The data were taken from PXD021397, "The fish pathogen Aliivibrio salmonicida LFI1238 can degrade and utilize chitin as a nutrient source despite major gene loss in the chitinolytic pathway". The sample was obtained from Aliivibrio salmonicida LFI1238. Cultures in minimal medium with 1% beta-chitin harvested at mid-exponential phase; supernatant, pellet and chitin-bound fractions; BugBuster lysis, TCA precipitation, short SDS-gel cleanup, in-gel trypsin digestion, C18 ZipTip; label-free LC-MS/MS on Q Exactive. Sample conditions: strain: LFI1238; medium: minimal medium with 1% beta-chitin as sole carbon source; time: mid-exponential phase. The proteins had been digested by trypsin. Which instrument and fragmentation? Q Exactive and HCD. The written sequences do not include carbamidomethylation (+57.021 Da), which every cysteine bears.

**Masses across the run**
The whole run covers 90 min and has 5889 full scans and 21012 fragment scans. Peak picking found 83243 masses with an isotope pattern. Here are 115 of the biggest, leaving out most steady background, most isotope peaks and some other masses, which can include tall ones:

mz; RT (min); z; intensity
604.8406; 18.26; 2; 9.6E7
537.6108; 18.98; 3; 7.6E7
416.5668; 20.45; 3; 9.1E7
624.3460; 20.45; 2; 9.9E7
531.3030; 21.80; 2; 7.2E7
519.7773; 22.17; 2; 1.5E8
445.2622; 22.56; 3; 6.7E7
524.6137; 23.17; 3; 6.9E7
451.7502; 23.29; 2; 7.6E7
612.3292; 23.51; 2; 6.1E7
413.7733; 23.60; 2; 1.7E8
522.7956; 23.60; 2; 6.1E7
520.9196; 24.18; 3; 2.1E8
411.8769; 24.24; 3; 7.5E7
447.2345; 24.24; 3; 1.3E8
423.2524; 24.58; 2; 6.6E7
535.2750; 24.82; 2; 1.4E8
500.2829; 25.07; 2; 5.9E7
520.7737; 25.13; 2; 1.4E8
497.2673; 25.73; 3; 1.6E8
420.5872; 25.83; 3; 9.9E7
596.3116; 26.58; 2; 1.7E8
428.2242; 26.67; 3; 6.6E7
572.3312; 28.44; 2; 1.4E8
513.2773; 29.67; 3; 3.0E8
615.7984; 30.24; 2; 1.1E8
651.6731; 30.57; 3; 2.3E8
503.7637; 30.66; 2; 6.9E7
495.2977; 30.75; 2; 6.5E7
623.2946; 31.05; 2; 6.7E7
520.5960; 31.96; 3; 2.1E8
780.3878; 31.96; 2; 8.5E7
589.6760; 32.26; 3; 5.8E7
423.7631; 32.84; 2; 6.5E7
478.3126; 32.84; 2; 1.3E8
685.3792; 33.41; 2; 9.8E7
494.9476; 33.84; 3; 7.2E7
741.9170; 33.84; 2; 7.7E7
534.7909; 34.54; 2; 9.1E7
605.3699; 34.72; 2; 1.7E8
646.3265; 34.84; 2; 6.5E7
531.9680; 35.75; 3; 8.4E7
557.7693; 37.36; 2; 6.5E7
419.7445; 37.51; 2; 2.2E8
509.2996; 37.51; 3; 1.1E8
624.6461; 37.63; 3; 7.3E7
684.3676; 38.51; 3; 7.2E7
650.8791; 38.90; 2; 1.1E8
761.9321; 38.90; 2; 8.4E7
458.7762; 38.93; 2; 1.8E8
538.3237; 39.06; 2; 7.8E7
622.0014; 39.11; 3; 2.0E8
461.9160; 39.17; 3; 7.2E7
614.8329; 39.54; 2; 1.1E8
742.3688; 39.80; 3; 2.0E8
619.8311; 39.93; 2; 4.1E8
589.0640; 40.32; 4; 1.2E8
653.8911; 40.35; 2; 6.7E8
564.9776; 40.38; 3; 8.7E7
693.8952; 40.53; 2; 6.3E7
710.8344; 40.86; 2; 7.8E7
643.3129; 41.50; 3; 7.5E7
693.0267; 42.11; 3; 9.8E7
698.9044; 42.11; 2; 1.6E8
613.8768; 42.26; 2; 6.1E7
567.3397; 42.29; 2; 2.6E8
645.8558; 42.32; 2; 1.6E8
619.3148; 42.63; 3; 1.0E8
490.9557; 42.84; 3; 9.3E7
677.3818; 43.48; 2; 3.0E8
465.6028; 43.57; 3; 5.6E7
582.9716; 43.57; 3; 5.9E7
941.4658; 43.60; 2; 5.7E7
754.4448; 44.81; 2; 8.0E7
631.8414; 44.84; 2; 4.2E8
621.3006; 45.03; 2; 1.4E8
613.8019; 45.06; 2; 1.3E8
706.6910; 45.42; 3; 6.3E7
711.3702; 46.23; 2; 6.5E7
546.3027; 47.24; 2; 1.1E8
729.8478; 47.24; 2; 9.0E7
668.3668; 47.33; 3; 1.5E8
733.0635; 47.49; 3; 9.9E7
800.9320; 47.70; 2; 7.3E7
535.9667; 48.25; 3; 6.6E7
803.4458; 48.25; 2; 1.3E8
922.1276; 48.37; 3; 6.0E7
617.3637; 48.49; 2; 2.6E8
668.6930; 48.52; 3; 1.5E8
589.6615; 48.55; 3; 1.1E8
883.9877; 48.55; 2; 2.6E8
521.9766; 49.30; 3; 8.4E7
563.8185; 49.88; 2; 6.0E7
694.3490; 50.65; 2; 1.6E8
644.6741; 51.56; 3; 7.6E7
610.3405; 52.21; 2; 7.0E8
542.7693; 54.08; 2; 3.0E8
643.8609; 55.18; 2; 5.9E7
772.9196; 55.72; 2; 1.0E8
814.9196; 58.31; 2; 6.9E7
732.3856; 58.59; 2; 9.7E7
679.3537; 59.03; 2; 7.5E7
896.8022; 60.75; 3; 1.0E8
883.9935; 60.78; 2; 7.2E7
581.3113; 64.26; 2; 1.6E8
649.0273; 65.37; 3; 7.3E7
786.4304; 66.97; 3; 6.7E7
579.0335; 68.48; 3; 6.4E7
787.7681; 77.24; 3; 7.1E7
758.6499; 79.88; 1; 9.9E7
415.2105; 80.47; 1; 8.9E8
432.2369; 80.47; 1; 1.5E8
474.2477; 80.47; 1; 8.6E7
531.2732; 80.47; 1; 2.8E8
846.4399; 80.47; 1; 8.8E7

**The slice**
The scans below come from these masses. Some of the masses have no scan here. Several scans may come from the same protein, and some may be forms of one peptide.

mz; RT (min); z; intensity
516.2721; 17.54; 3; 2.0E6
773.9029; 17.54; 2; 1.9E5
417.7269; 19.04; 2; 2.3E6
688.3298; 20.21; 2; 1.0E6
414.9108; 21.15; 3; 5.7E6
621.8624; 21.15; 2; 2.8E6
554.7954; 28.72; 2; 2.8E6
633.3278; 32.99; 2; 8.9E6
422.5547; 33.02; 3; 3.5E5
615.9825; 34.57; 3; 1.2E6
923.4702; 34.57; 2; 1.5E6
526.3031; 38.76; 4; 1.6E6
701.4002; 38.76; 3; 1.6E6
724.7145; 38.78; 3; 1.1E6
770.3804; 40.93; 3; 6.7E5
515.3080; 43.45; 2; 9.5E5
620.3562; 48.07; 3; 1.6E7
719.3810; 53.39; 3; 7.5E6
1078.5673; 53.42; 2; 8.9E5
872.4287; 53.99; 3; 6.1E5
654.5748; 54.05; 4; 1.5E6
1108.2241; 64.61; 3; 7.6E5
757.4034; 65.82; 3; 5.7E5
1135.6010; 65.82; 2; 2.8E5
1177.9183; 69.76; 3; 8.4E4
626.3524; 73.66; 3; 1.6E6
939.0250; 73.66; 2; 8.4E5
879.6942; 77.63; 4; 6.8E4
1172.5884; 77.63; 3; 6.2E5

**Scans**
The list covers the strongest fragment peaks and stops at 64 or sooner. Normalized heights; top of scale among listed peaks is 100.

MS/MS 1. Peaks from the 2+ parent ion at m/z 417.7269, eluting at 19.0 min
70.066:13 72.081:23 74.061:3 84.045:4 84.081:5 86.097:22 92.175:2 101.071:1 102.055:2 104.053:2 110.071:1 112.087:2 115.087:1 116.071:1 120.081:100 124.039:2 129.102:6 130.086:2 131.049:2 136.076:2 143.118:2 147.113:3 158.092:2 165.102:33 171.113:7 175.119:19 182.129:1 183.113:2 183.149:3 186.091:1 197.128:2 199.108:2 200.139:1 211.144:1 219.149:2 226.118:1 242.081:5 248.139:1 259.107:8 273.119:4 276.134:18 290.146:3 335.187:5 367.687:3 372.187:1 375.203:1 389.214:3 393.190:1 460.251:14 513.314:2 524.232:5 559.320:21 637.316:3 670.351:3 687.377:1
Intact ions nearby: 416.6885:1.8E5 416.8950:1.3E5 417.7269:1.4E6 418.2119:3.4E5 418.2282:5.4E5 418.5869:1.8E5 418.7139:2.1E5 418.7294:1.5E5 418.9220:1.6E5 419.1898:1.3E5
Likeliest peptide: FQVAVDR
Conf.: 99%
Ion assignments: y(1) 175.119, y(2) 290.146, y(3) 389.214, y(4) 460.251, y(5) 559.320, y(6) 687.377, b(2) 276.134, b(3) 375.203, y(1)-NH3 158.092, y(2)-NH3 273.119, y(3)-NH3 372.187, y(6)-NH3 670.351, y(6)-H2O++ 335.187, b(2)-NH3 259.107, a(2) 248.139, VA-CO internal 143.118, VA internal 171.113, imm V 72.081, imm Q-NH3 84.045, imm Q 101.071, imm R-NH3 112.087, imm F 120.081

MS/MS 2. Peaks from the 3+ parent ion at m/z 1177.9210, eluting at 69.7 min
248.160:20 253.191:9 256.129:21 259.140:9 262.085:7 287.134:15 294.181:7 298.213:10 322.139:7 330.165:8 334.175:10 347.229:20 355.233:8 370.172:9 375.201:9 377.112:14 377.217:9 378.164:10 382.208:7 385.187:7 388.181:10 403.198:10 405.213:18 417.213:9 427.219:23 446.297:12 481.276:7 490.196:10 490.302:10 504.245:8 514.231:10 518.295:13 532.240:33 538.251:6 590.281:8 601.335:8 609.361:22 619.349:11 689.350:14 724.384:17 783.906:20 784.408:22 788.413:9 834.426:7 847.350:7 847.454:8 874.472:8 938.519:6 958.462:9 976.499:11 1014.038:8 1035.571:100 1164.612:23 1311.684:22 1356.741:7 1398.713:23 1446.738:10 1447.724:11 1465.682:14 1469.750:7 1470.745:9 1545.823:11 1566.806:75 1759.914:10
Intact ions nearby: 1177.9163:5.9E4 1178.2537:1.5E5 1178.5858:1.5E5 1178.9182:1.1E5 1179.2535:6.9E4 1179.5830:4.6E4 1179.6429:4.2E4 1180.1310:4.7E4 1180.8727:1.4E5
Likeliest peptide: LAIGYTLDELM[Oxidation]NDITGGATPASFEPTIDYVVTK
Conf.: 99%
Ion assignments: y(2) 248.160, y(3) 347.229, y(4) 446.297, y(5) 609.361, y(6) 724.384, y(8) 938.519, y(9) 1035.571, y(10) 1164.612, y(11) 1311.684, y(12) 1398.713, y(13) 1469.750, y(14) 1566.806, y(14)++ 783.906, y(15)++ 834.426, b(3) 298.213, b(4) 355.233, b(5) 518.295, b(6) 619.349, b(8) 847.454, b(9) 976.499, b(13) 1465.682, b(6)-H2O 601.335, a(5) 490.302, PAS internal 256.129, M[Oxidation]N internal 262.085, TGGA internal 287.134, GYT internal 322.139, TLD internal 330.165, IGY internal 334.175, M[Oxidation]ND internal 377.112, DYV internal 378.164, PASF internal 403.198, AIGY internal 405.213, PTID internal 427.219, LM[Oxidation]ND internal 490.196, PASFE internal 532.240, PTIDY internal 590.281, PTIDYV internal 689.350, y(14)++ isotope 784.408, y(13) isotope 1470.745

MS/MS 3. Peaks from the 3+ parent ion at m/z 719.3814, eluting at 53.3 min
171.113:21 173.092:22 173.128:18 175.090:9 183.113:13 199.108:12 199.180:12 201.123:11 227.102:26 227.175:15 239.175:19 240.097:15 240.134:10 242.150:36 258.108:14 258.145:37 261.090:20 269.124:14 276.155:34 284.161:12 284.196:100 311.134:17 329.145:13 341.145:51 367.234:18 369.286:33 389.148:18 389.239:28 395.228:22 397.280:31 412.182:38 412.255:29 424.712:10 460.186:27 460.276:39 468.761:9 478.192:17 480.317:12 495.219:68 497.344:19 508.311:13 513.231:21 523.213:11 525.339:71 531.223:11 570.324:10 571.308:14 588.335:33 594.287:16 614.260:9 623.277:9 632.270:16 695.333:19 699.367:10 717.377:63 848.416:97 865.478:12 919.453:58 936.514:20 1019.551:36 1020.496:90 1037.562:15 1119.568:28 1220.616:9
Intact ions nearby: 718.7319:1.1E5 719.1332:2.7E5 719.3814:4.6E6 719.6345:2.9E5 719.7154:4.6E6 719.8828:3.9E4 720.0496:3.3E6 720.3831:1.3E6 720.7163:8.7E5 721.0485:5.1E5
Likeliest peptide: LGLLQPENATVTAMEQAIEK
Conf.: 99%
Ion assignments: y(2) 276.155, y(3) 389.239, y(4) 460.276, y(5) 588.335, y(6) 717.377, y(7) 848.416, y(7)++ 424.712, y(8) 919.453, y(9) 1020.496, y(10) 1119.568, y(11) 1220.616, b(2) 171.113, b(3) 284.196, b(4) 397.280, b(5) 525.339, b(8) 865.478, b(9) 936.514, b(10) 1037.562, y(2)-H2O 258.145, y(5)-H2O 570.324, y(5)-NH3 571.308, y(6)-H2O 699.367, b(5)-NH3 508.311, b(10)-H2O 1019.551, a(4) 369.286, a(5) 497.344, AT internal 173.092, TV-CO internal 173.128, TV-H2O internal 183.113, PE-CO internal 199.108, LL-CO internal 199.180, TV internal 201.123, PE internal 227.102, LL internal 227.175, EQ-H2O internal 240.097, LQ internal 242.150, EQ internal 258.108, ME internal 261.090, EQA-H2O internal 311.134, EQA internal 329.145, PEN internal 341.145, MEQ internal 389.148, PENA internal 412.182, GLLQ internal 412.255, AMEQ internal 460.186, PENAT internal 513.231

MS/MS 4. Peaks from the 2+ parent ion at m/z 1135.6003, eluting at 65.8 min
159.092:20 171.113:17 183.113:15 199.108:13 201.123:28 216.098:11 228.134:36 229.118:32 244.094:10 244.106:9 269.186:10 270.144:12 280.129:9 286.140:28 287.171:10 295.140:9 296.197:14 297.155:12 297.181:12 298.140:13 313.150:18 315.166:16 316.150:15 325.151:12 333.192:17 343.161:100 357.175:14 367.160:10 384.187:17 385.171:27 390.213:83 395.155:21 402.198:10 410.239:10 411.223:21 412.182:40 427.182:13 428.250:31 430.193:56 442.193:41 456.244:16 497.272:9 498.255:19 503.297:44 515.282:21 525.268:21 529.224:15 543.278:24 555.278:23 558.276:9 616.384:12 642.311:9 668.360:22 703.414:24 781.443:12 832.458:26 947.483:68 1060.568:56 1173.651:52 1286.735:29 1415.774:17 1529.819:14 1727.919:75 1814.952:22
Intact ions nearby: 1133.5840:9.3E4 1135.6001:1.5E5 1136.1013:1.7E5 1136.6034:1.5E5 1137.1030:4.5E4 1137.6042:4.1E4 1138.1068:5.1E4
Likeliest peptide: GGLDLSPTNELLIDESLIGWK
Conf.: 99%
Ion assignments: y(2) 333.192, y(3) 390.213, y(4) 503.297, y(5) 616.384, y(6) 703.414, y(7) 832.458, y(8) 947.483, y(9) 1060.568, y(10) 1173.651, y(11) 1286.735, y(12) 1415.774, y(13) 1529.819, y(15) 1727.919, y(16) 1814.952, b(3) 228.134, b(4) 343.161, b(5) 456.244, b(6) 543.278, b(4)-H2O 325.151, b(6)-H2O 525.268, a(4) 315.166, a(5) 428.250, a(6) 515.282, GL internal 171.113, LS-H2O internal 183.113, PT internal 199.108, LS internal 201.123, TN internal 216.098, LD internal 229.118, NE internal 244.094, GW internal 244.106, GLD internal 286.140, PTN-H2O internal 295.140, DLS-H2O internal 298.140, PTN internal 313.150, DLS internal 316.150, NEL internal 357.175, PTNE internal 442.193, PTNEL internal 555.278, PTNELL internal 668.360, imm W 159.092

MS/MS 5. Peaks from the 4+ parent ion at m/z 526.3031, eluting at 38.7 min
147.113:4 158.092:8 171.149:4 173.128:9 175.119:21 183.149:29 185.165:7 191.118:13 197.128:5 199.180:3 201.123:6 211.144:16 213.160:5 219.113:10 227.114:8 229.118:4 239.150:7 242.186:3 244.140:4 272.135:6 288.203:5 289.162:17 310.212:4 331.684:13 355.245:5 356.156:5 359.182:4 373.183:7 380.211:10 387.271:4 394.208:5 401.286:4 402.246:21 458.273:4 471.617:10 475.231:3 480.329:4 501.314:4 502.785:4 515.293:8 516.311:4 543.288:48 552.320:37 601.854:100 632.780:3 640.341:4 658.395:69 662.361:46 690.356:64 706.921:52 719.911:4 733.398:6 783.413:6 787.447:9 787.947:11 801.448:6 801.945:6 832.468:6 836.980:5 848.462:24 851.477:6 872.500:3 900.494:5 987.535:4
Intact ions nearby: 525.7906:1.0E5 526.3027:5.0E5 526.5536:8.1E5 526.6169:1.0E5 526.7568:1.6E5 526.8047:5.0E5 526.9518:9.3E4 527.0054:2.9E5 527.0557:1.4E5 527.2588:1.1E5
Likeliest peptide: SREIGFPLVVRPSYVLGGR
Conf.: 99%
Ion assignments: y(1) 175.119, y(3) 289.162, y(4) 402.246, y(5) 501.314, y(8) 848.462, y(9)++ 502.785, y(10)++ 552.320, y(11)++ 601.854, y(12)++ 658.395, y(13)++ 706.921, y(13)+++ 471.617, b(2) 244.140, b(3) 373.183, b(5) 543.288, b(6) 690.356, b(7)++ 394.208, b(8) 900.494, b(13)++ 719.911, b(14)++ 801.448, y(1)-NH3 158.092, y(3)-NH3 272.135, y(7)-H2O 733.398, y(9)-NH3 987.535, b(2)-NH3 227.114, b(3)-NH3 356.156, a(5) 515.293, a(6) 662.361, a(8) 872.500, PL-CO internal 183.149, LV-CO internal 185.165, PL internal 211.144, LV internal 213.160, PLV internal 310.212, VVR internal 355.245, b(14)++ isotope 801.945

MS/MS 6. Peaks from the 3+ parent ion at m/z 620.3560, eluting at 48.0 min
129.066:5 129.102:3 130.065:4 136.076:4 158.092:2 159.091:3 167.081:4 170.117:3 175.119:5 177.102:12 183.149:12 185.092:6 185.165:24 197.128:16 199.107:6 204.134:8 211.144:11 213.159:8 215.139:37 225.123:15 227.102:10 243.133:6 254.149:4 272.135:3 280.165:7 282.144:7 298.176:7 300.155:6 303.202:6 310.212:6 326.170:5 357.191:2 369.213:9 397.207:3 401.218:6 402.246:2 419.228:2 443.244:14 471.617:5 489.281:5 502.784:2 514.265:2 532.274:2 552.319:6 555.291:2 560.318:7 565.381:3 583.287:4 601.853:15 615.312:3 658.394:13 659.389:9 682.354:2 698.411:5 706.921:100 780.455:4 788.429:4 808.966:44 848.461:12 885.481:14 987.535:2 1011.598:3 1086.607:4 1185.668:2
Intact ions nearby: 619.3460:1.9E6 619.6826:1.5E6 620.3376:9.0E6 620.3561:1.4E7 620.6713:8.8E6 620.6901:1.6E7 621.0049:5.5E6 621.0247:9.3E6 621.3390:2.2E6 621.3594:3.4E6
Relative to scan 5, this peptide measures about 243.14 Da lighter. The peaks in common include that scan's y(1), y(4), y(8), y(9)++, y(10)++, y(11)++, y(12)++ and y(13)++. Shifted by that mass: scan 5's b(5) to 300.155 (b(3) here).
Likeliest peptide: EIGFPLVVRPSYVLGGR
Conf.: 99%
Ion assignments: y(1) 175.119, y(4) 402.246, y(8) 848.461, y(9)++ 502.784, y(10)++ 552.319, y(11)++ 601.853, y(12)++ 658.394, y(13)++ 706.921, y(14)++ 780.455, y(15)++ 808.966, b(2) 243.133, b(3) 300.155, b(9) 1011.598, y(1)-NH3 158.092, y(3)-NH3 272.135, y(9)-NH3 987.535, y(10)-NH3 1086.607, y(11)-NH3 1185.668, y(13)-NH3++ 698.411, b(2)-H2O 225.123, b(3)-H2O 282.144, a(2) 215.139, PS-H2O internal 167.081, PL-CO internal 183.149, PS internal 185.092, PL internal 211.144, PLVVR internal 565.381, imm Y 136.076
Probably mixed in: VIPSIAYTEPEVAWVGK (3+, m/z 620.34): y(2) 204.134, b(2) 213.159, y(3) 303.202, b(3) 310.212, y(4) 489.281, y(5) 560.318, y(6) 659.389, y(7) 788.429, y(8) 885.481

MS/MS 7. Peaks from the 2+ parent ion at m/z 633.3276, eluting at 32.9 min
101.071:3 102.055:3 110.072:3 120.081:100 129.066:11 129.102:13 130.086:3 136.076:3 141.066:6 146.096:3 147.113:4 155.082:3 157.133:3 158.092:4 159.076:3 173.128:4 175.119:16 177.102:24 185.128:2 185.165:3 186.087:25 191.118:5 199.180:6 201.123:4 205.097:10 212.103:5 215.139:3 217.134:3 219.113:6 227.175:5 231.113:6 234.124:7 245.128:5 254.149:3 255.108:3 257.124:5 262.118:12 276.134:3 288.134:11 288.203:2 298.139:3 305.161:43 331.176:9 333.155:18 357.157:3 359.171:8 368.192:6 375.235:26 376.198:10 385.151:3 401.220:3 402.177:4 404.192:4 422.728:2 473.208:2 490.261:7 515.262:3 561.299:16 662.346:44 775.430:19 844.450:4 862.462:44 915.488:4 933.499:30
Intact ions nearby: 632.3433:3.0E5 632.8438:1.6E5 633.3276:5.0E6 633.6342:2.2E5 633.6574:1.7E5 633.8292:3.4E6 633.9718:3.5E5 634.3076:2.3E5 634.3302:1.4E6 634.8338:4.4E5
Likeliest peptide: AGGFASLTADSLR
Conf.: 99%
Ion assignments: y(1) 175.119, y(2) 288.203, y(3) 375.235, y(4) 490.261, y(5) 561.299, y(6) 662.346, y(7) 775.430, y(8) 862.462, y(9) 933.499, b(2) 129.066, b(3) 186.087, b(4) 333.155, b(5) 404.192, y(8)-H2O 844.450, y(8)-H2O++ 422.728, y(9)-H2O 915.488, a(2) 101.071, a(3) 158.092, a(4) 305.161, a(5) 376.198, AS-H2O internal 141.066, AS internal 159.076, SL-CO internal 173.128, GF-CO internal 177.102, FA-CO internal 191.118, SL internal 201.123, GF internal 205.097, LT internal 215.139, FA internal 219.113, GGF internal 262.118, GFA internal 276.134, imm F 120.081

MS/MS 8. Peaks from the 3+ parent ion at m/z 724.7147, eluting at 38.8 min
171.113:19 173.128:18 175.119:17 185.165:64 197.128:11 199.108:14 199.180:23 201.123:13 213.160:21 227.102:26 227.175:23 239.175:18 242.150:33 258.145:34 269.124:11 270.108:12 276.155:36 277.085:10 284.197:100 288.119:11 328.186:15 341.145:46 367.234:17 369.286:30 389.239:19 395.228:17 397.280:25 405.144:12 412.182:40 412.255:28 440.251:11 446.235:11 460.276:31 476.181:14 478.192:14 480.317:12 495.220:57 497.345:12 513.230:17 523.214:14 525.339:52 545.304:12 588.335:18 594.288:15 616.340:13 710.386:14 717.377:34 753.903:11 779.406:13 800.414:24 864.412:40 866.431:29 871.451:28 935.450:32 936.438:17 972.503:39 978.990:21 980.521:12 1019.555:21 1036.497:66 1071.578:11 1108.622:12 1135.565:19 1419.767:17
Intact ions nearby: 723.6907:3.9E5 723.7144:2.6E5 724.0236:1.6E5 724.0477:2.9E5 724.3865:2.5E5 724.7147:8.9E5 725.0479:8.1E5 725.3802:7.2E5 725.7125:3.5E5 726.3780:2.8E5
Against scan 3, the neutral mass is about 16.00 Da heavier. The peaks in common include that scan's b(3), b(4), b(5), y(2), y(3), y(4), y(5) and y(6). Moved by the same mass: scan 3's y(7) to 864.412, y(8) to 935.450, y(9) to 1036.497, y(10) to 1135.565.
Likeliest peptide: LGLLQPENATVTAM[Oxidation]EQAIEK
Conf.: 99%
Ion assignments: y(2) 276.155, y(3) 389.239, y(4) 460.276, y(5) 588.335, y(6) 717.377, y(7) 864.412, y(8) 935.450, y(9) 1036.497, y(10) 1135.565, b(2) 171.113, b(3) 284.197, b(4) 397.280, b(5) 525.339, y(2)-H2O 258.145, y(7)-CH4SO 800.414, y(8)-CH4SO 871.451, y(9)-CH4SO 972.503, b(10)-H2O 1019.555, a(4) 369.286, a(5) 497.345, PEN internal 341.145, M[Oxidation]EQ internal 405.144, PENA internal 412.182, GLLQ internal 412.255, AM[Oxidation]EQ internal 476.181, PENAT internal 513.230

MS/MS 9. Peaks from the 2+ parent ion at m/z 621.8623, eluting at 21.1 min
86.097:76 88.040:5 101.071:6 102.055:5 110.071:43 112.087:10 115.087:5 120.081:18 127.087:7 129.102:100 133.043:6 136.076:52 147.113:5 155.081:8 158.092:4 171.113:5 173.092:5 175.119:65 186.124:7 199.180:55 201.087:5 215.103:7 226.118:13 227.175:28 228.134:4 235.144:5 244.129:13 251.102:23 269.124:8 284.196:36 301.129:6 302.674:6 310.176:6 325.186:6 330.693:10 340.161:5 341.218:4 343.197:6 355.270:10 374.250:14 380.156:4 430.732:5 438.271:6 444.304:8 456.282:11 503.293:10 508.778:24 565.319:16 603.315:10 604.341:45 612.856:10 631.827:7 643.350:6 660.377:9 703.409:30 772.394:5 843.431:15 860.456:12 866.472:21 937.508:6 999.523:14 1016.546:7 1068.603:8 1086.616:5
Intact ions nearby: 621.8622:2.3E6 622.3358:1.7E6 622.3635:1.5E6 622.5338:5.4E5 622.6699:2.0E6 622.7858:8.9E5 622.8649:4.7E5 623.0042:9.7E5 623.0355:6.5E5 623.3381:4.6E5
Likeliest peptide: LLGVAESEIRR
Conf.: 99%
Ion assignments: y(1) 175.119, y(3) 444.304, y(5) 660.377, y(5)++ 330.693, y(7) 860.456, y(7)++ 430.732, y(9) 1016.546, y(9)++ 508.778, y(10)++ 565.319, b(2) 227.175, b(3) 284.196, b(10) 1068.603, y(1)-NH3 158.092, y(5)-NH3 643.350, y(6)-NH3 772.394, y(7)-NH3 843.431, y(9)-NH3 999.523, a(2) 199.180, precursor-H2O++ 612.856, LG internal 171.113, AE-CO internal 173.092, AE internal 201.087, GVA internal 228.134, LGVA internal 341.218, imm L/I 86.097, imm E 102.055, imm R-NH3 112.087

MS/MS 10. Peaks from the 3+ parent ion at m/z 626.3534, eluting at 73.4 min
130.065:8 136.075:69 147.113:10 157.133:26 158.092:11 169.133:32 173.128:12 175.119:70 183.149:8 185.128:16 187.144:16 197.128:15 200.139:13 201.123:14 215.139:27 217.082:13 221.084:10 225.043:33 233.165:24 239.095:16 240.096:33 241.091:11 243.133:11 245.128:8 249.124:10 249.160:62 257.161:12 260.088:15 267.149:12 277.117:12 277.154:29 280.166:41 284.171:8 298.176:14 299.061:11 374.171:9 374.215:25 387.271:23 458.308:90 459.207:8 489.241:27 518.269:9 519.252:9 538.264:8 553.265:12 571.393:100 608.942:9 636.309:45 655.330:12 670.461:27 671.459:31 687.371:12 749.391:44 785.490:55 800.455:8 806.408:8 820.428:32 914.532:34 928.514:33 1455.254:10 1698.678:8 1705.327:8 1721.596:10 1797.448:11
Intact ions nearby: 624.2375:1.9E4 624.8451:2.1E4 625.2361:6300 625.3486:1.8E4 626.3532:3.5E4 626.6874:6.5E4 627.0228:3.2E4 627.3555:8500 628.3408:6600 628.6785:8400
Likeliest peptide: LYFEPVTLEDVLAIVR
Conf.: 99%
Ion assignments: y(1) 175.119, y(3) 387.271, y(4) 458.308, y(5) 571.393, y(6) 670.461, y(7) 785.490, y(8) 914.532, b(2) 277.154, b(4) 553.265, b(6) 749.391, y(1)-NH3 158.092, y(2)-NH3 257.161, a(2) 249.160, LA-CO internal 157.133, PV-CO internal 169.133, VT-CO internal 173.128, LA internal 185.128, TL-CO internal 187.144, PV internal 197.128, VT internal 201.123, TL internal 215.139, LE internal 243.133, FE-CO internal 249.124, FE internal 277.117, PVT-H2O internal 280.166, PVT internal 298.176, FEP internal 374.171, TLED internal 459.207, PVTLED internal 655.330, imm Y 136.075

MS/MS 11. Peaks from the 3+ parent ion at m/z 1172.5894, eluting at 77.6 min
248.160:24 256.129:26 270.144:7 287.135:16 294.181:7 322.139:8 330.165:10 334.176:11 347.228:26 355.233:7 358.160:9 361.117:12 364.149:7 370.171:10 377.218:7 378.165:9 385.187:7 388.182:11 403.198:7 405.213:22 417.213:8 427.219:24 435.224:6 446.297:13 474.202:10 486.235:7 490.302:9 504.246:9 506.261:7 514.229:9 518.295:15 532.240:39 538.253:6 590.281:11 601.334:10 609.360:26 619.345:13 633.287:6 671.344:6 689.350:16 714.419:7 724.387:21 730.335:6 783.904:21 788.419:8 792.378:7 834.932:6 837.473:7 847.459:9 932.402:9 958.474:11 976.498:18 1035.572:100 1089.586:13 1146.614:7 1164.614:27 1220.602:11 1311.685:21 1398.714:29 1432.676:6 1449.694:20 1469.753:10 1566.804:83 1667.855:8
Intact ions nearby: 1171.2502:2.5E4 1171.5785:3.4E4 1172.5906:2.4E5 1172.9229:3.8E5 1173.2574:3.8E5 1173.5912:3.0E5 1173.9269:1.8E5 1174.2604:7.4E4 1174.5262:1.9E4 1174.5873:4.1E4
Relative to scan 2, this peptide measures about 15.99 Da lighter. The peaks in common include that scan's y(6), y(9), y(10), y(11), y(12), y(13), y(14) and y(14)++. Shifted by that mass: that scan's b(13) to 1449.694.
Likeliest peptide: LAIGYTLDELMNDITGGATPASFEPTIDYVVTK
Conf.: 99%
Ion assignments: y(2) 248.160, y(3) 347.228, y(4) 446.297, y(5) 609.360, y(6) 724.387, y(7) 837.473, y(9) 1035.572, y(10) 1164.614, y(11) 1311.685, y(12) 1398.714, y(13) 1469.753, y(14) 1566.804, y(14)++ 783.904, y(15) 1667.855, b(4) 355.233, b(5) 518.295, b(6) 619.345, b(8) 847.459, b(9) 976.498, b(10) 1089.586, b(13) 1449.694, y(10)-H2O 1146.614, b(6)-H2O 601.334, b(7)-H2O 714.419, b(13)-NH3 1432.676, a(5) 490.302, PAS internal 256.129, ATP internal 270.144, TGGA internal 287.135, GYT internal 322.139, TLD internal 330.165, IGY internal 334.176, LDE internal 358.160, MND internal 361.117, SFE internal 364.149, DYV internal 378.165, PASF internal 403.198, AIGY internal 405.213, PTID internal 427.219, IGYT internal 435.224, LMND internal 474.202, PASFE internal 532.240, PTIDY internal 590.281, PTIDYV internal 689.350

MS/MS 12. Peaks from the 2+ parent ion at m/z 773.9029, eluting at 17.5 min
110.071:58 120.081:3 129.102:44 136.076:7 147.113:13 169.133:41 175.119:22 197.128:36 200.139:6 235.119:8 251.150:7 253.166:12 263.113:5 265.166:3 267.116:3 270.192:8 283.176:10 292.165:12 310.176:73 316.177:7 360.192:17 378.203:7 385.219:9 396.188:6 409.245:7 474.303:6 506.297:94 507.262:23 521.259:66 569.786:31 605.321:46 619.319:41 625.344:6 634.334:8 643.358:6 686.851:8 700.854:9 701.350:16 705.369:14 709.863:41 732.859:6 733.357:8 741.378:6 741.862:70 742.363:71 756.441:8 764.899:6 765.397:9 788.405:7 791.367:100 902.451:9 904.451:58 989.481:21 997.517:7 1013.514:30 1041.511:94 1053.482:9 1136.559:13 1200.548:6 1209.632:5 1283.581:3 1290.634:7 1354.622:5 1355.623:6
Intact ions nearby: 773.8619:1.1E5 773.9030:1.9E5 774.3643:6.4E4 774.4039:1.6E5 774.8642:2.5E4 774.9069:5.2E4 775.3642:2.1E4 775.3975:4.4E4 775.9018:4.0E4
Likeliest peptide: LRDQYDIHPVYK
Conf.: 99%
Ion assignments: y(1) 147.113, y(2) 310.176, y(3) 409.245, y(4) 506.297, y(5) 643.358, y(6) 756.441, b(2) 270.192, b(3) 385.219, b(6) 791.367, b(6)++ 396.188, b(7) 904.451, b(8) 1041.511, b(8)++ 521.259, b(9)++ 569.786, b(10)++ 619.319, b(11)++ 700.854, y(1)-H2O 129.102, y(2)-H2O 292.165, b(2)-NH3 253.166, a(8) 1013.514, precursor-H2O++ 764.899, precursor-NH3++ 765.397, PV-CO internal 169.133, PV internal 197.128, HP internal 235.119, IH internal 251.150, PVY internal 360.192, imm H 110.071, imm Y 136.076
Probably mixed in: KAM[Oxidation]FSNM[Oxidation]ACSLVR (2+, m/z 773.86): y(1) 175.119, b(2) 200.139, y(4) 474.303, y(5) 634.334, y(6) 705.369, y(9) 1053.482, y(10) 1200.548

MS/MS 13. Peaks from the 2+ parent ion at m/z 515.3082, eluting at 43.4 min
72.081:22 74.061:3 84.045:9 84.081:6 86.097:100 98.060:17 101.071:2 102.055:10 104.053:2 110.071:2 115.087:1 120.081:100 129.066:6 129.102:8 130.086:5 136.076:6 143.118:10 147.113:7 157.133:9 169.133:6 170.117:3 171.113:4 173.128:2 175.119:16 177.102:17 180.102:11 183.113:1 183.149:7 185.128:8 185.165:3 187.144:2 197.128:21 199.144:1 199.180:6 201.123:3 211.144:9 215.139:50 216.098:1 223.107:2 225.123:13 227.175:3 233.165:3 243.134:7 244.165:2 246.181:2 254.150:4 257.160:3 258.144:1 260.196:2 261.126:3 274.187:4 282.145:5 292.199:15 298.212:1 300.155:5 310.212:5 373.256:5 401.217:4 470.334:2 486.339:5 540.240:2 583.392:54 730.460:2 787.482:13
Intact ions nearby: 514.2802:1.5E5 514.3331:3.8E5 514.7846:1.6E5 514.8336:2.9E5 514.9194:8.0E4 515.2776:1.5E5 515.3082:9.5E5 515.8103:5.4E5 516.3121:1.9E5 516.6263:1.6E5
Against scan 6, this peptide measures about 829.44 Da lighter. Recurring here: scan 6's b(2), b(3) and y(1). Moved by the same mass, divided by the ion's charge: scan 6's y(13)++ to 292.199 (y(5)++ here).
Likeliest peptide: EIGFPLVVR
Conf.: 99%
Ion assignments: y(1) 175.119, y(2) 274.187, y(3) 373.256, y(4) 486.339, y(5) 583.392, y(5)++ 292.199, y(6) 730.460, y(7) 787.482, b(2) 243.134, b(3) 300.155, y(2)-NH3 257.160, b(2)-H2O 225.123, b(3)-H2O 282.145, a(1) 102.055, a(2) 215.139, IG-CO internal 143.118, IG internal 171.113, PL-CO internal 183.149, VV internal 199.144, PL internal 211.144, PLV internal 310.212, imm V 72.081, imm E-H2O 84.045, imm L/I 86.097, imm F 120.081

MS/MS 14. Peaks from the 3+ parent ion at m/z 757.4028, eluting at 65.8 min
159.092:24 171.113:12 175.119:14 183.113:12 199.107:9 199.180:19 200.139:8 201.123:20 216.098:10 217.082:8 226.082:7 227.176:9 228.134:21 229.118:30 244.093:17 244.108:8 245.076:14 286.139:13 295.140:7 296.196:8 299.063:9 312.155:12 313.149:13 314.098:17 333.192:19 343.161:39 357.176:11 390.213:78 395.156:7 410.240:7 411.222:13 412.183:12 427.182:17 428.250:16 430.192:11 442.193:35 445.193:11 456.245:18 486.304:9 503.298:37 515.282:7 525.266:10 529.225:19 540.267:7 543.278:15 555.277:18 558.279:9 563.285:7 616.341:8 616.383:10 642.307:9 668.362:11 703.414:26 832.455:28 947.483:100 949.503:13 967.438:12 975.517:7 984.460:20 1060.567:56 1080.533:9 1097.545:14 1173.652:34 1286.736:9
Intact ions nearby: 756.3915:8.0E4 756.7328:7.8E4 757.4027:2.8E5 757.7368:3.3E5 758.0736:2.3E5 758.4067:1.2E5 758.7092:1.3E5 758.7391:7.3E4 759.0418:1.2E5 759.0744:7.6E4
The same neutral mass as scan 4, in a different charge state and at about the same time. Recurring here: that scan's y(4), y(5), y(6), y(7), y(8), y(9), y(10) and y(11).
Likeliest peptide: GGLDLSPTNELLIDESLIGWK
Conf.: 99%
Ion assignments: y(2) 333.192, y(3) 390.213, y(4) 503.298, y(5) 616.383, y(6) 703.414, y(7) 832.455, y(8) 947.483, y(9) 1060.567, y(10) 1173.652, y(11) 1286.736, b(3) 228.134, b(4) 343.161, b(5) 456.245, b(6) 543.278, b(10) 984.460, b(11) 1097.545, b(6)-H2O 525.266, b(10)-NH3 967.438, a(3) 200.139, a(5) 428.250, a(6) 515.282, GL internal 171.113, LS-H2O internal 183.113, PT internal 199.107, LL-CO internal 199.180, LS internal 201.123, TN internal 216.098, ES internal 217.082, NE-H2O internal 226.082, LL internal 227.176, LD internal 229.118, NE internal 244.093, GW internal 244.108, DE internal 245.076, GLD internal 286.139, PTN-H2O internal 295.140, PTN internal 313.149, NEL internal 357.176, PTNE internal 442.193, IDES internal 445.193, PTNEL internal 555.277, PTNELL internal 668.362, imm W 159.092

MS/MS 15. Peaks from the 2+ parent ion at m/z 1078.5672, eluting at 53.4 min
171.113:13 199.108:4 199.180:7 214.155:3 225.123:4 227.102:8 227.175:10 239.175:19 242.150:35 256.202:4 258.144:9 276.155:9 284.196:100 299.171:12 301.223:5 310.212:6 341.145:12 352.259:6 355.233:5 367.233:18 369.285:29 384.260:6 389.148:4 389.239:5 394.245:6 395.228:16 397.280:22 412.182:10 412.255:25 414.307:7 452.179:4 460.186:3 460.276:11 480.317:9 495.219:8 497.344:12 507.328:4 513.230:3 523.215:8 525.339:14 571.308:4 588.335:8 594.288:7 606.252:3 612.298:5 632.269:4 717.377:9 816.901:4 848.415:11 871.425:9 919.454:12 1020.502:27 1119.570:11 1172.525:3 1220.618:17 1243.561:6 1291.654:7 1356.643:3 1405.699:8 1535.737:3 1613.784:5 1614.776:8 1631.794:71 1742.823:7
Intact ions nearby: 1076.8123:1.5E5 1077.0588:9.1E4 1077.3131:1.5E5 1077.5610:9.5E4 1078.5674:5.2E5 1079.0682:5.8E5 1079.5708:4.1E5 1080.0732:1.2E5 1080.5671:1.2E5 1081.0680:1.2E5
Same neutral mass as scan 3, at another charge and at about the same time. Shared peaks include that scan's y(4), y(5), y(6), y(7), y(8), y(9), y(10) and y(11).
Likeliest peptide: LGLLQPENATVTAMEQAIEK
Conf.: 99%
Ion assignments: y(2) 276.155, y(3) 389.239, y(4) 460.276, y(5) 588.335, y(6) 717.377, y(7) 848.415, y(8) 919.454, y(9) 1020.502, y(10) 1119.570, y(11) 1220.618, y(12) 1291.654, y(13) 1405.699, y(15) 1631.794, b(2) 171.113, b(3) 284.196, b(4) 397.280, b(5) 525.339, y(2)-H2O 258.144, y(5)-NH3 571.308, y(15)-H2O 1613.784, y(15)-NH3 1614.776, y(16)-NH3 1742.823, y(16)-H2O++ 871.425, b(5)-H2O 507.328, a(3) 256.202, a(4) 369.285, a(5) 497.344, PE-CO internal 199.108, LL-CO internal 199.180, LQ-CO internal 214.155, PE internal 227.102, LL internal 227.175, LQ internal 242.150, PEN internal 341.145, LLQ internal 355.233, MEQ internal 389.148, PENA internal 412.182, GLLQ internal 412.255, AMEQ internal 460.186, PENAT internal 513.230, PENATV internal 612.298

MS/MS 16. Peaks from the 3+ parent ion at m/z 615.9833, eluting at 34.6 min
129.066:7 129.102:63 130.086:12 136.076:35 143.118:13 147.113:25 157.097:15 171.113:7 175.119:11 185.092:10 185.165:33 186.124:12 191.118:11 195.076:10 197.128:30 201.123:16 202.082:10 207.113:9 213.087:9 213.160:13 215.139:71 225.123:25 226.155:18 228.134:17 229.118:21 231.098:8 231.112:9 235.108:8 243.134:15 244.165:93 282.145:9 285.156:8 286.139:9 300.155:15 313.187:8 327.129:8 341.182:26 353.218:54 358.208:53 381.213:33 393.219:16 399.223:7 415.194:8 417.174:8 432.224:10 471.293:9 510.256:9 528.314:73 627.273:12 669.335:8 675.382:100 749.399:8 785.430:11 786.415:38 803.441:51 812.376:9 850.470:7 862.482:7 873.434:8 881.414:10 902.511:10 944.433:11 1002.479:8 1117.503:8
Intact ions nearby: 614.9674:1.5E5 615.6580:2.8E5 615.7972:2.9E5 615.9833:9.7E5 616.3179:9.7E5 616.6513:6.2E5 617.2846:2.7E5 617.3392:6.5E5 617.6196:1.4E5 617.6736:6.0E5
Likeliest peptide: EIGVETGGSNVQFGINPK
Conf.: 99%
Ion assignments: y(1) 147.113, y(2) 244.165, y(3) 358.208, y(4) 471.293, y(5) 528.314, y(6) 675.382, y(7) 803.441, y(8) 902.511, b(2) 243.134, b(3) 300.155, b(4) 399.223, b(10) 944.433, y(1)-H2O 129.102, y(1)-NH3 130.086, y(2)-H2O 226.155, y(3)-NH3 341.182, y(7)-NH3 786.415, b(2)-H2O 225.123, b(3)-H2O 282.145, b(4)-H2O 381.213, b(5)-H2O 510.256, b(9)-H2O 812.376, a(2) 215.139, IG-CO internal 143.118, GV internal 157.097, IG internal 171.113, VE-CO internal 201.123, SN internal 202.082, ET-H2O internal 213.087, VQ internal 228.134, VE internal 229.118, ET internal 231.098, GIN internal 285.156, GVE internal 286.139, VQFG internal 432.224

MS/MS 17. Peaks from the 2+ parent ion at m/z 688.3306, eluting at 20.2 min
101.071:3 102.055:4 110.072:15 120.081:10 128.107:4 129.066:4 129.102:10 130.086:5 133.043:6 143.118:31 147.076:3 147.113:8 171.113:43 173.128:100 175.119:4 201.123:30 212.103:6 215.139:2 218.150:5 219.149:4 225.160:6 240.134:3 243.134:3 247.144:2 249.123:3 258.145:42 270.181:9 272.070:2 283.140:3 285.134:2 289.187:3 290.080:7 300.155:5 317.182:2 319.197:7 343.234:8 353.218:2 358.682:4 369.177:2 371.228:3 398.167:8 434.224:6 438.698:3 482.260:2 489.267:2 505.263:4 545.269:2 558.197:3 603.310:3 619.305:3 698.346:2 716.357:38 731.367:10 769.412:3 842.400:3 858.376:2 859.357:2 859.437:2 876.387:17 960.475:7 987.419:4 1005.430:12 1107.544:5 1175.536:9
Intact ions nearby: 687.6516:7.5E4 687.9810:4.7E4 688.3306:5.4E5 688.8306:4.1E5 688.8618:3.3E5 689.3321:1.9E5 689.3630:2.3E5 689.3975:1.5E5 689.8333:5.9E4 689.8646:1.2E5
Likeliest peptide: SIGLECPNADTAK
Conf.: 99%
Ion assignments: y(1) 147.113, y(2) 218.150, y(3) 319.197, y(4) 434.224, y(5) 505.263, y(6) 619.305, y(7) 716.357, y(7)++ 358.682, y(8) 876.387, y(8)++ 438.698, y(9) 1005.430, y(11) 1175.536, b(2) 201.123, b(3) 258.145, b(4) 371.228, y(1)-H2O 129.102, y(1)-NH3 130.086, y(7)-H2O 698.346, y(8)-H2O 858.376, y(8)-NH3 859.357, y(9)-H2O 987.419, b(3)-H2O 240.134, b(4)-H2O 353.218, b(5)-H2O 482.260, a(2) 173.128, a(4) 343.234, PN internal 212.103, LE-CO internal 215.139, LE internal 243.134, EC-H2O internal 272.070, PNA internal 283.140, EC internal 290.080, GLE internal 300.155, PNAD internal 398.167, imm E 102.055, imm C(cam) 133.043
Probably mixed in: VAVFTQGANAEAAK (2+, m/z 688.86): b(2) 171.113, b(3) 270.181, y(3) 289.187, y(5) 489.267, y(6) 603.310, y(8) 731.367, y(10) 960.475, y(11) 1107.544

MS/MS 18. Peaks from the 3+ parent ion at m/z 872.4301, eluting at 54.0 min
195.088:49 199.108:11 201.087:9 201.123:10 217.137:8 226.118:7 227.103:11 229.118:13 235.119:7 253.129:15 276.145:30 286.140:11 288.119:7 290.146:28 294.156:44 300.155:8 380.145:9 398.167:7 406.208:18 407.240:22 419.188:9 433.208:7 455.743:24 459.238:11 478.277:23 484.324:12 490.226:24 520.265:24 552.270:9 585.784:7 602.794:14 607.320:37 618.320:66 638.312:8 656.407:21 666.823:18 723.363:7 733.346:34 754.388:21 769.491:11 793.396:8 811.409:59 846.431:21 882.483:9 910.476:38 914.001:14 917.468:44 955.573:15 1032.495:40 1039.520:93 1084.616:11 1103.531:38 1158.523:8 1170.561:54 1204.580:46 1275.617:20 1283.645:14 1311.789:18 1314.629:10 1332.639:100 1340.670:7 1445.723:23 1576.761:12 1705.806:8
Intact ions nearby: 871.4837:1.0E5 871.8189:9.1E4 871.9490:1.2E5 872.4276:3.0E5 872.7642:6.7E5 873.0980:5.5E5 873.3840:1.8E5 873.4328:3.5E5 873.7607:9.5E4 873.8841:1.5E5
Likeliest peptide: HGVLAEFGVEMIGATADAIDKAEDR
Conf.: 99%
Ion assignments: y(2) 290.146, y(3) 419.188, y(4) 490.226, y(5) 618.320, y(6) 733.346, y(7) 846.431, y(8) 917.468, y(8)++ 459.238, y(9) 1032.495, y(10) 1103.531, y(10)++ 552.270, y(11) 1204.580, y(11)++ 602.794, y(12) 1275.617, y(12)++ 638.312, y(13) 1332.639, y(13)++ 666.823, y(14) 1445.723, y(14)++ 723.363, y(15) 1576.761, y(16) 1705.806, b(2) 195.088, b(3) 294.156, b(4) 407.240, b(5) 478.277, b(6) 607.320, b(7) 754.388, b(8) 811.409, b(8)++ 406.208, b(9) 910.476, b(9)++ 455.743, b(10) 1039.520, b(10)++ 520.265, b(11) 1170.561, b(11)++ 585.784, b(12) 1283.645, b(13) 1340.670, y(13)-H2O 1314.629, b(3)-H2O 276.145, b(8)-H2O 793.396, a(9) 882.483, AE internal 201.087, VE-CO internal 201.123, VE internal 229.118, GVE internal 286.140, TAD internal 288.119, DAI internal 300.155, EFGV internal 433.208

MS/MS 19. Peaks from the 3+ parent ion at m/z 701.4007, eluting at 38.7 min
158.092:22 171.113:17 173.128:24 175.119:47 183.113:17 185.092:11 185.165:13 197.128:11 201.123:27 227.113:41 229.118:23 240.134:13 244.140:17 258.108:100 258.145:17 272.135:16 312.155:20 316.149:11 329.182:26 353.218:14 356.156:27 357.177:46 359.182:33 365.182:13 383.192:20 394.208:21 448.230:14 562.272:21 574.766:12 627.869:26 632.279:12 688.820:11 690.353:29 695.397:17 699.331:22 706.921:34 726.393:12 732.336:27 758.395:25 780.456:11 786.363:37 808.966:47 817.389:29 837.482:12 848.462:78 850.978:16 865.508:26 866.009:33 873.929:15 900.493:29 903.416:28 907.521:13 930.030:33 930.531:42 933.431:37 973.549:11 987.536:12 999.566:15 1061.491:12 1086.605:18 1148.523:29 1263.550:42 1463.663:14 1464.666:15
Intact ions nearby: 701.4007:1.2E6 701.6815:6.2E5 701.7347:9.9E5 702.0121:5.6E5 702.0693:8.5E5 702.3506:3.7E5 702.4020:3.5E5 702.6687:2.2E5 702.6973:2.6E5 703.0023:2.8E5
Same neutral mass as scan 5, at another charge and at about the same time. Recurring here: that scan's b(2), b(6), b(7)++, b(8), y(1), y(8) and y(13)++.
Likeliest peptide: SREIGFPLVVRPSYVLGGR
Conf.: 99%
Ion assignments: y(1) 175.119, y(8) 848.462, y(13)++ 706.921, y(14)++ 780.456, y(15)++ 808.966, y(16)++ 865.508, y(17)++ 930.030, b(2) 244.140, b(6) 690.353, b(7)++ 394.208, b(8) 900.493, b(9) 999.566, b(11)++ 627.869, b(15)++ 850.978, b(16)++ 907.521, y(1)-NH3 158.092, y(3)-NH3 272.135, y(9)-NH3 987.536, y(10)-NH3 1086.605, b(2)-NH3 227.113, b(3)-NH3 356.156, precursor-H2O+++ 695.397, y(16)++ isotope 866.009, y(17)++ isotope 930.531

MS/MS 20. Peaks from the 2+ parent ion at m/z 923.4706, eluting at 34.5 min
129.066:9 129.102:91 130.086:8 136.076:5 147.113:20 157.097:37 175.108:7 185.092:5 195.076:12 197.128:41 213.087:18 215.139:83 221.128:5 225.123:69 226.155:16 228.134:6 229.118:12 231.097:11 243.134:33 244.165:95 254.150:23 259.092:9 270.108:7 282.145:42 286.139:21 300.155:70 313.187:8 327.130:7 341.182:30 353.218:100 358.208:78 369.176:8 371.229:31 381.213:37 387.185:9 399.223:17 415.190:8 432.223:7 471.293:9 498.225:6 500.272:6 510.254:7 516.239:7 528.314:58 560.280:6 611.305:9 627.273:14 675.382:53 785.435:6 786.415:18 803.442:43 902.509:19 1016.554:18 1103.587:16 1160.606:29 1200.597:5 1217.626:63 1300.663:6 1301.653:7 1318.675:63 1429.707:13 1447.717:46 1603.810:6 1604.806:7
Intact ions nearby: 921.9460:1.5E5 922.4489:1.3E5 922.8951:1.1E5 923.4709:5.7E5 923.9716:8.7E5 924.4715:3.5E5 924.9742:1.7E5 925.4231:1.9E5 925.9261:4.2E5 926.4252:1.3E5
Same neutral mass as scan 16, at another charge and at about the same time. The peaks in common include that scan's y(1), y(2), y(3), y(4), y(5), y(6), y(7) and y(8).
Likeliest peptide: EIGVETGGSNVQFGINPK
Conf.: 99%
Ion assignments: y(1) 147.113, y(2) 244.165, y(3) 358.208, y(4) 471.293, y(5) 528.314, y(6) 675.382, y(7) 803.442, y(8) 902.509, y(9) 1016.554, y(10) 1103.587, y(11) 1160.606, y(12) 1217.626, y(13) 1318.675, y(14) 1447.717, y(16) 1603.810, b(2) 243.134, b(3) 300.155, b(4) 399.223, y(1)-H2O 129.102, y(1)-NH3 130.086, y(2)-H2O 226.155, y(3)-NH3 341.182, y(7)-NH3 786.415, y(9)-NH3++ 500.272, y(12)-NH3 1200.597, y(13)-H2O 1300.663, y(13)-NH3 1301.653, y(14)-H2O 1429.707, b(2)-H2O 225.123, b(3)-H2O 282.145, b(4)-H2O 381.213, b(5)-H2O 510.254, b(6)-H2O 611.305, a(2) 215.139, a(4) 371.229, GV internal 157.097, ET-H2O internal 213.087, VQ internal 228.134, VE internal 229.118, ET internal 231.097, GVE internal 286.139, GVET internal 387.185, VQFG internal 432.223, y(16) isotope 1604.806

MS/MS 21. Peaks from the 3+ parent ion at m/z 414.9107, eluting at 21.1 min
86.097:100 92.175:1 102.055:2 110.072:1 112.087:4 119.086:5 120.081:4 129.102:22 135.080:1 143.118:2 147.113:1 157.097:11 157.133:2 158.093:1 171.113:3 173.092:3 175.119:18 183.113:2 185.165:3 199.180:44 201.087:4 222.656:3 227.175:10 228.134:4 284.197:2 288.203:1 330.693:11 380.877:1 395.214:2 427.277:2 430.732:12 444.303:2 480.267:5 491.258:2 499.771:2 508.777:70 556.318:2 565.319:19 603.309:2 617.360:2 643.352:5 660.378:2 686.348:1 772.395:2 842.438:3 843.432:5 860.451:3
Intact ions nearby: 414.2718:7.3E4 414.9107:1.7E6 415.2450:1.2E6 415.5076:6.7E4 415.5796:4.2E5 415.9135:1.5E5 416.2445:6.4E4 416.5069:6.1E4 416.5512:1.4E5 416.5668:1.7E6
Same neutral mass as scan 9, at another charge and at about the same time. Shared peaks include that scan's y(1), y(3), y(5), y(5)++, y(7), y(7)++, y(9)++ and y(10)++.
Likeliest peptide: LLGVAESEIRR
Conf.: 99%
Ion assignments: y(1) 175.119, y(3) 444.303, y(3)++ 222.656, y(5) 660.378, y(5)++ 330.693, y(6)++ 395.214, y(7) 860.451, y(7)++ 430.732, y(8)++ 480.267, y(9)++ 508.777, y(10)++ 565.319, b(2) 227.175, b(3) 284.197, y(1)-NH3 158.093, y(3)-NH3 427.277, y(4)-NH3 556.318, y(5)-NH3 643.352, y(6)-NH3 772.395, y(7)-NH3 843.432, y(9)-H2O++ 499.771, a(2) 199.180, GV-CO internal 129.102, LG-CO internal 143.118, GV internal 157.097, LG internal 171.113, AE-CO internal 173.092, AE internal 201.087, GVA internal 228.134, imm L/I 86.097, imm E 102.055, imm R-NH3 112.087

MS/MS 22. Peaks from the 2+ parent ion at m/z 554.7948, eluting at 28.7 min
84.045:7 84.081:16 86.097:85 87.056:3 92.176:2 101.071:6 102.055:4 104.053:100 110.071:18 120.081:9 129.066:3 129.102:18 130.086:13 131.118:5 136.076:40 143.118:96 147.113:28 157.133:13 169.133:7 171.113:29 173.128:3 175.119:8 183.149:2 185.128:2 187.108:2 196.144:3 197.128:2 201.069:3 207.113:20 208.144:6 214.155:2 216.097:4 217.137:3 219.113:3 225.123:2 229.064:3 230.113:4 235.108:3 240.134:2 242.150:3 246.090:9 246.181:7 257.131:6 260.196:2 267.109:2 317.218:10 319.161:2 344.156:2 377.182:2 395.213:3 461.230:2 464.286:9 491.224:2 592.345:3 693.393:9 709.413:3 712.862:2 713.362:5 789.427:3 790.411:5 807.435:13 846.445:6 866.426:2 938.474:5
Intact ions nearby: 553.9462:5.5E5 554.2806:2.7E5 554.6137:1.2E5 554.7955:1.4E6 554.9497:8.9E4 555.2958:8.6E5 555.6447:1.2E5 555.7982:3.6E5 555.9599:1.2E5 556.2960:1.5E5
Likeliest peptide: GLMNTQFAVK
Conf.: 99%
Ion assignments: y(1) 147.113, y(2) 246.181, y(3) 317.218, y(4) 464.286, y(5) 592.345, y(6) 693.393, y(7) 807.435, y(8) 938.474, b(2) 171.113, y(1)-H2O 129.102, y(1)-NH3 130.086, y(7)-H2O 789.427, y(7)-NH3 790.411, y(7)-H2O++ 395.213, y(8)-NH3++ 461.230, a(2) 143.118, NT internal 216.097, FA internal 219.113, TQ internal 230.113, MN internal 246.090, NTQ internal 344.156, TQF internal 377.182, NTQF internal 491.224, imm Q-NH3 84.045, imm K-NH3 84.081, imm L/I 86.097, imm N 87.056, imm Q 101.071, imm M 104.053, imm F 120.081

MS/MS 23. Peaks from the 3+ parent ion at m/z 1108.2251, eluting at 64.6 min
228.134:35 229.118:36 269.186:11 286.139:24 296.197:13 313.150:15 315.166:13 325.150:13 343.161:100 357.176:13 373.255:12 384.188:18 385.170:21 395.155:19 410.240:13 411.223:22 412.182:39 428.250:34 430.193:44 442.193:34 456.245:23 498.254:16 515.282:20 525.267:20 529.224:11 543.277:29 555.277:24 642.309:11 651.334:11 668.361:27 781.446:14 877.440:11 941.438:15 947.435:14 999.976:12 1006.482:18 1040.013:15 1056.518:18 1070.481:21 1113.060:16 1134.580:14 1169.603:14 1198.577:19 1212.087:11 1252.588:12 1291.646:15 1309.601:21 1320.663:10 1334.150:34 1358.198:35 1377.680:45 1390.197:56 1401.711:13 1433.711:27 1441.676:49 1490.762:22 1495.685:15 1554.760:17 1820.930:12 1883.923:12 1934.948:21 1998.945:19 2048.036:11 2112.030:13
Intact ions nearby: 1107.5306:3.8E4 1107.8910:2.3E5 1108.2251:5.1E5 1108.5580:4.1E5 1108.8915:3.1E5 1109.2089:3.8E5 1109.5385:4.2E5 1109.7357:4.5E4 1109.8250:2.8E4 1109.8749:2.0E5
Likeliest peptide: GGLDLSPTNELLIDESLIGWKEYEM[Oxidation]EVVR with an M+1 precursor
Conf.: 99%
Ion assignments: y(3) 373.255, y(7) 941.438, y(8) 1070.481, y(9) 1198.577, y(11) 1441.676, y(12) 1554.760, y(15) 1883.923, y(16) 1998.945, y(16)++ 999.976, y(17) 2112.030, y(17)++ 1056.518, y(18)++ 1113.060, y(19)++ 1169.603, y(23)++ 1390.197, y(24)++ 1433.711, b(3) 228.134, b(4) 343.161, b(5) 456.245, b(6) 543.277, y(7)-CH4SO 877.440, y(8)-CH4SO 1006.482, y(9)-CH4SO 1134.580, y(10)-CH4SO 1320.663, y(11)-CH4SO 1377.680, y(12)-CH4SO 1490.762, y(16)-CH4SO 1934.948, y(17)-CH4SO 2048.036, y(23)-CH4SO++ 1358.198, y(24)-CH4SO++ 1401.711, b(4)-H2O 325.150, b(6)-H2O 525.267, a(4) 315.166, a(5) 428.250, a(6) 515.282, GLD internal 286.139, PTN internal 313.150, NEL internal 357.176, PTNE internal 442.193, PTNEL internal 555.277, PTNELL internal 668.361

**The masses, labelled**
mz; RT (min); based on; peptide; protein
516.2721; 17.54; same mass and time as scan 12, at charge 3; LRDQYDIHPVYK; carB
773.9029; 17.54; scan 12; LRDQYDIHPVYK; carB
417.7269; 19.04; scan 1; FQVAVDR; carB
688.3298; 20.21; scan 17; SIGLECPNADTAK; carB
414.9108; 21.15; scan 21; LLGVAESEIRR; carB
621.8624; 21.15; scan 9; LLGVAESEIRR; carB
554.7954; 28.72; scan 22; GLMNTQFAVK; carB
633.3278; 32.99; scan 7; AGGFASLTADSLR; carB
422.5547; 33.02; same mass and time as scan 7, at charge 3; AGGFASLTADSLR; carB
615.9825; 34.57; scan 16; EIGVETGGSNVQFGINPK; carB
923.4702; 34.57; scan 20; EIGVETGGSNVQFGINPK; carB
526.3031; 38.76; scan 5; SREIGFPLVVRPSYVLGGR; carB
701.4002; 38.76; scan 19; SREIGFPLVVRPSYVLGGR; carB
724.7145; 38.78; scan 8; LGLLQPENATVTAM[Oxidation]EQAIEK; carB
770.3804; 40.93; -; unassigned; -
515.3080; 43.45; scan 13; EIGFPLVVR; carB
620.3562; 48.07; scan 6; EIGFPLVVRPSYVLGGR; carB
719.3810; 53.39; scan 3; LGLLQPENATVTAMEQAIEK; carB
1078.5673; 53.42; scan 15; LGLLQPENATVTAMEQAIEK; carB
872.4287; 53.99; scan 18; HGVLAEFGVEMIGATADAIDKAEDR; carB
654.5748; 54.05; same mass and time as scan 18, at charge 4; HGVLAEFGVEMIGATADAIDKAEDR; carB
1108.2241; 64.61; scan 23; GGLDLSPTNELLIDESLIGWKEYEM[Oxidation]EVVR with an M+1 precursor; carB
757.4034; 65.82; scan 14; GGLDLSPTNELLIDESLIGWK; carB
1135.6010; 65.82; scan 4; GGLDLSPTNELLIDESLIGWK; carB
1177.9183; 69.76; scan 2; LAIGYTLDELM[Oxidation]NDITGGATPASFEPTIDYVVTK; carB
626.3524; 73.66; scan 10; LYFEPVTLEDVLAIVR; carB
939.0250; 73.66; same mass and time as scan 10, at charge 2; LYFEPVTLEDVLAIVR; carB
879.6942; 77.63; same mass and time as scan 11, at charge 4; LAIGYTLDELMNDITGGATPASFEPTIDYVVTK; carB
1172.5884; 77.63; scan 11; LAIGYTLDELMNDITGGATPASFEPTIDYVVTK; carB

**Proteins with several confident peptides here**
- Scans 1, 2, 3, 4, 5, 6, 7, 8, 9, 10, 11, 12, 13, 14, 15, 16, 17, 18, 19, 20, 21, 22 and 23: 16 peptides of Carbamoyl phosphate synthase large chain (carB, B6END0). These scans cover residues 105-129, 138-150, 194-222, 274-291, 326-358, 478-490, 505-527, 615-630, 677-722 and 823-832 of its 1076 residues.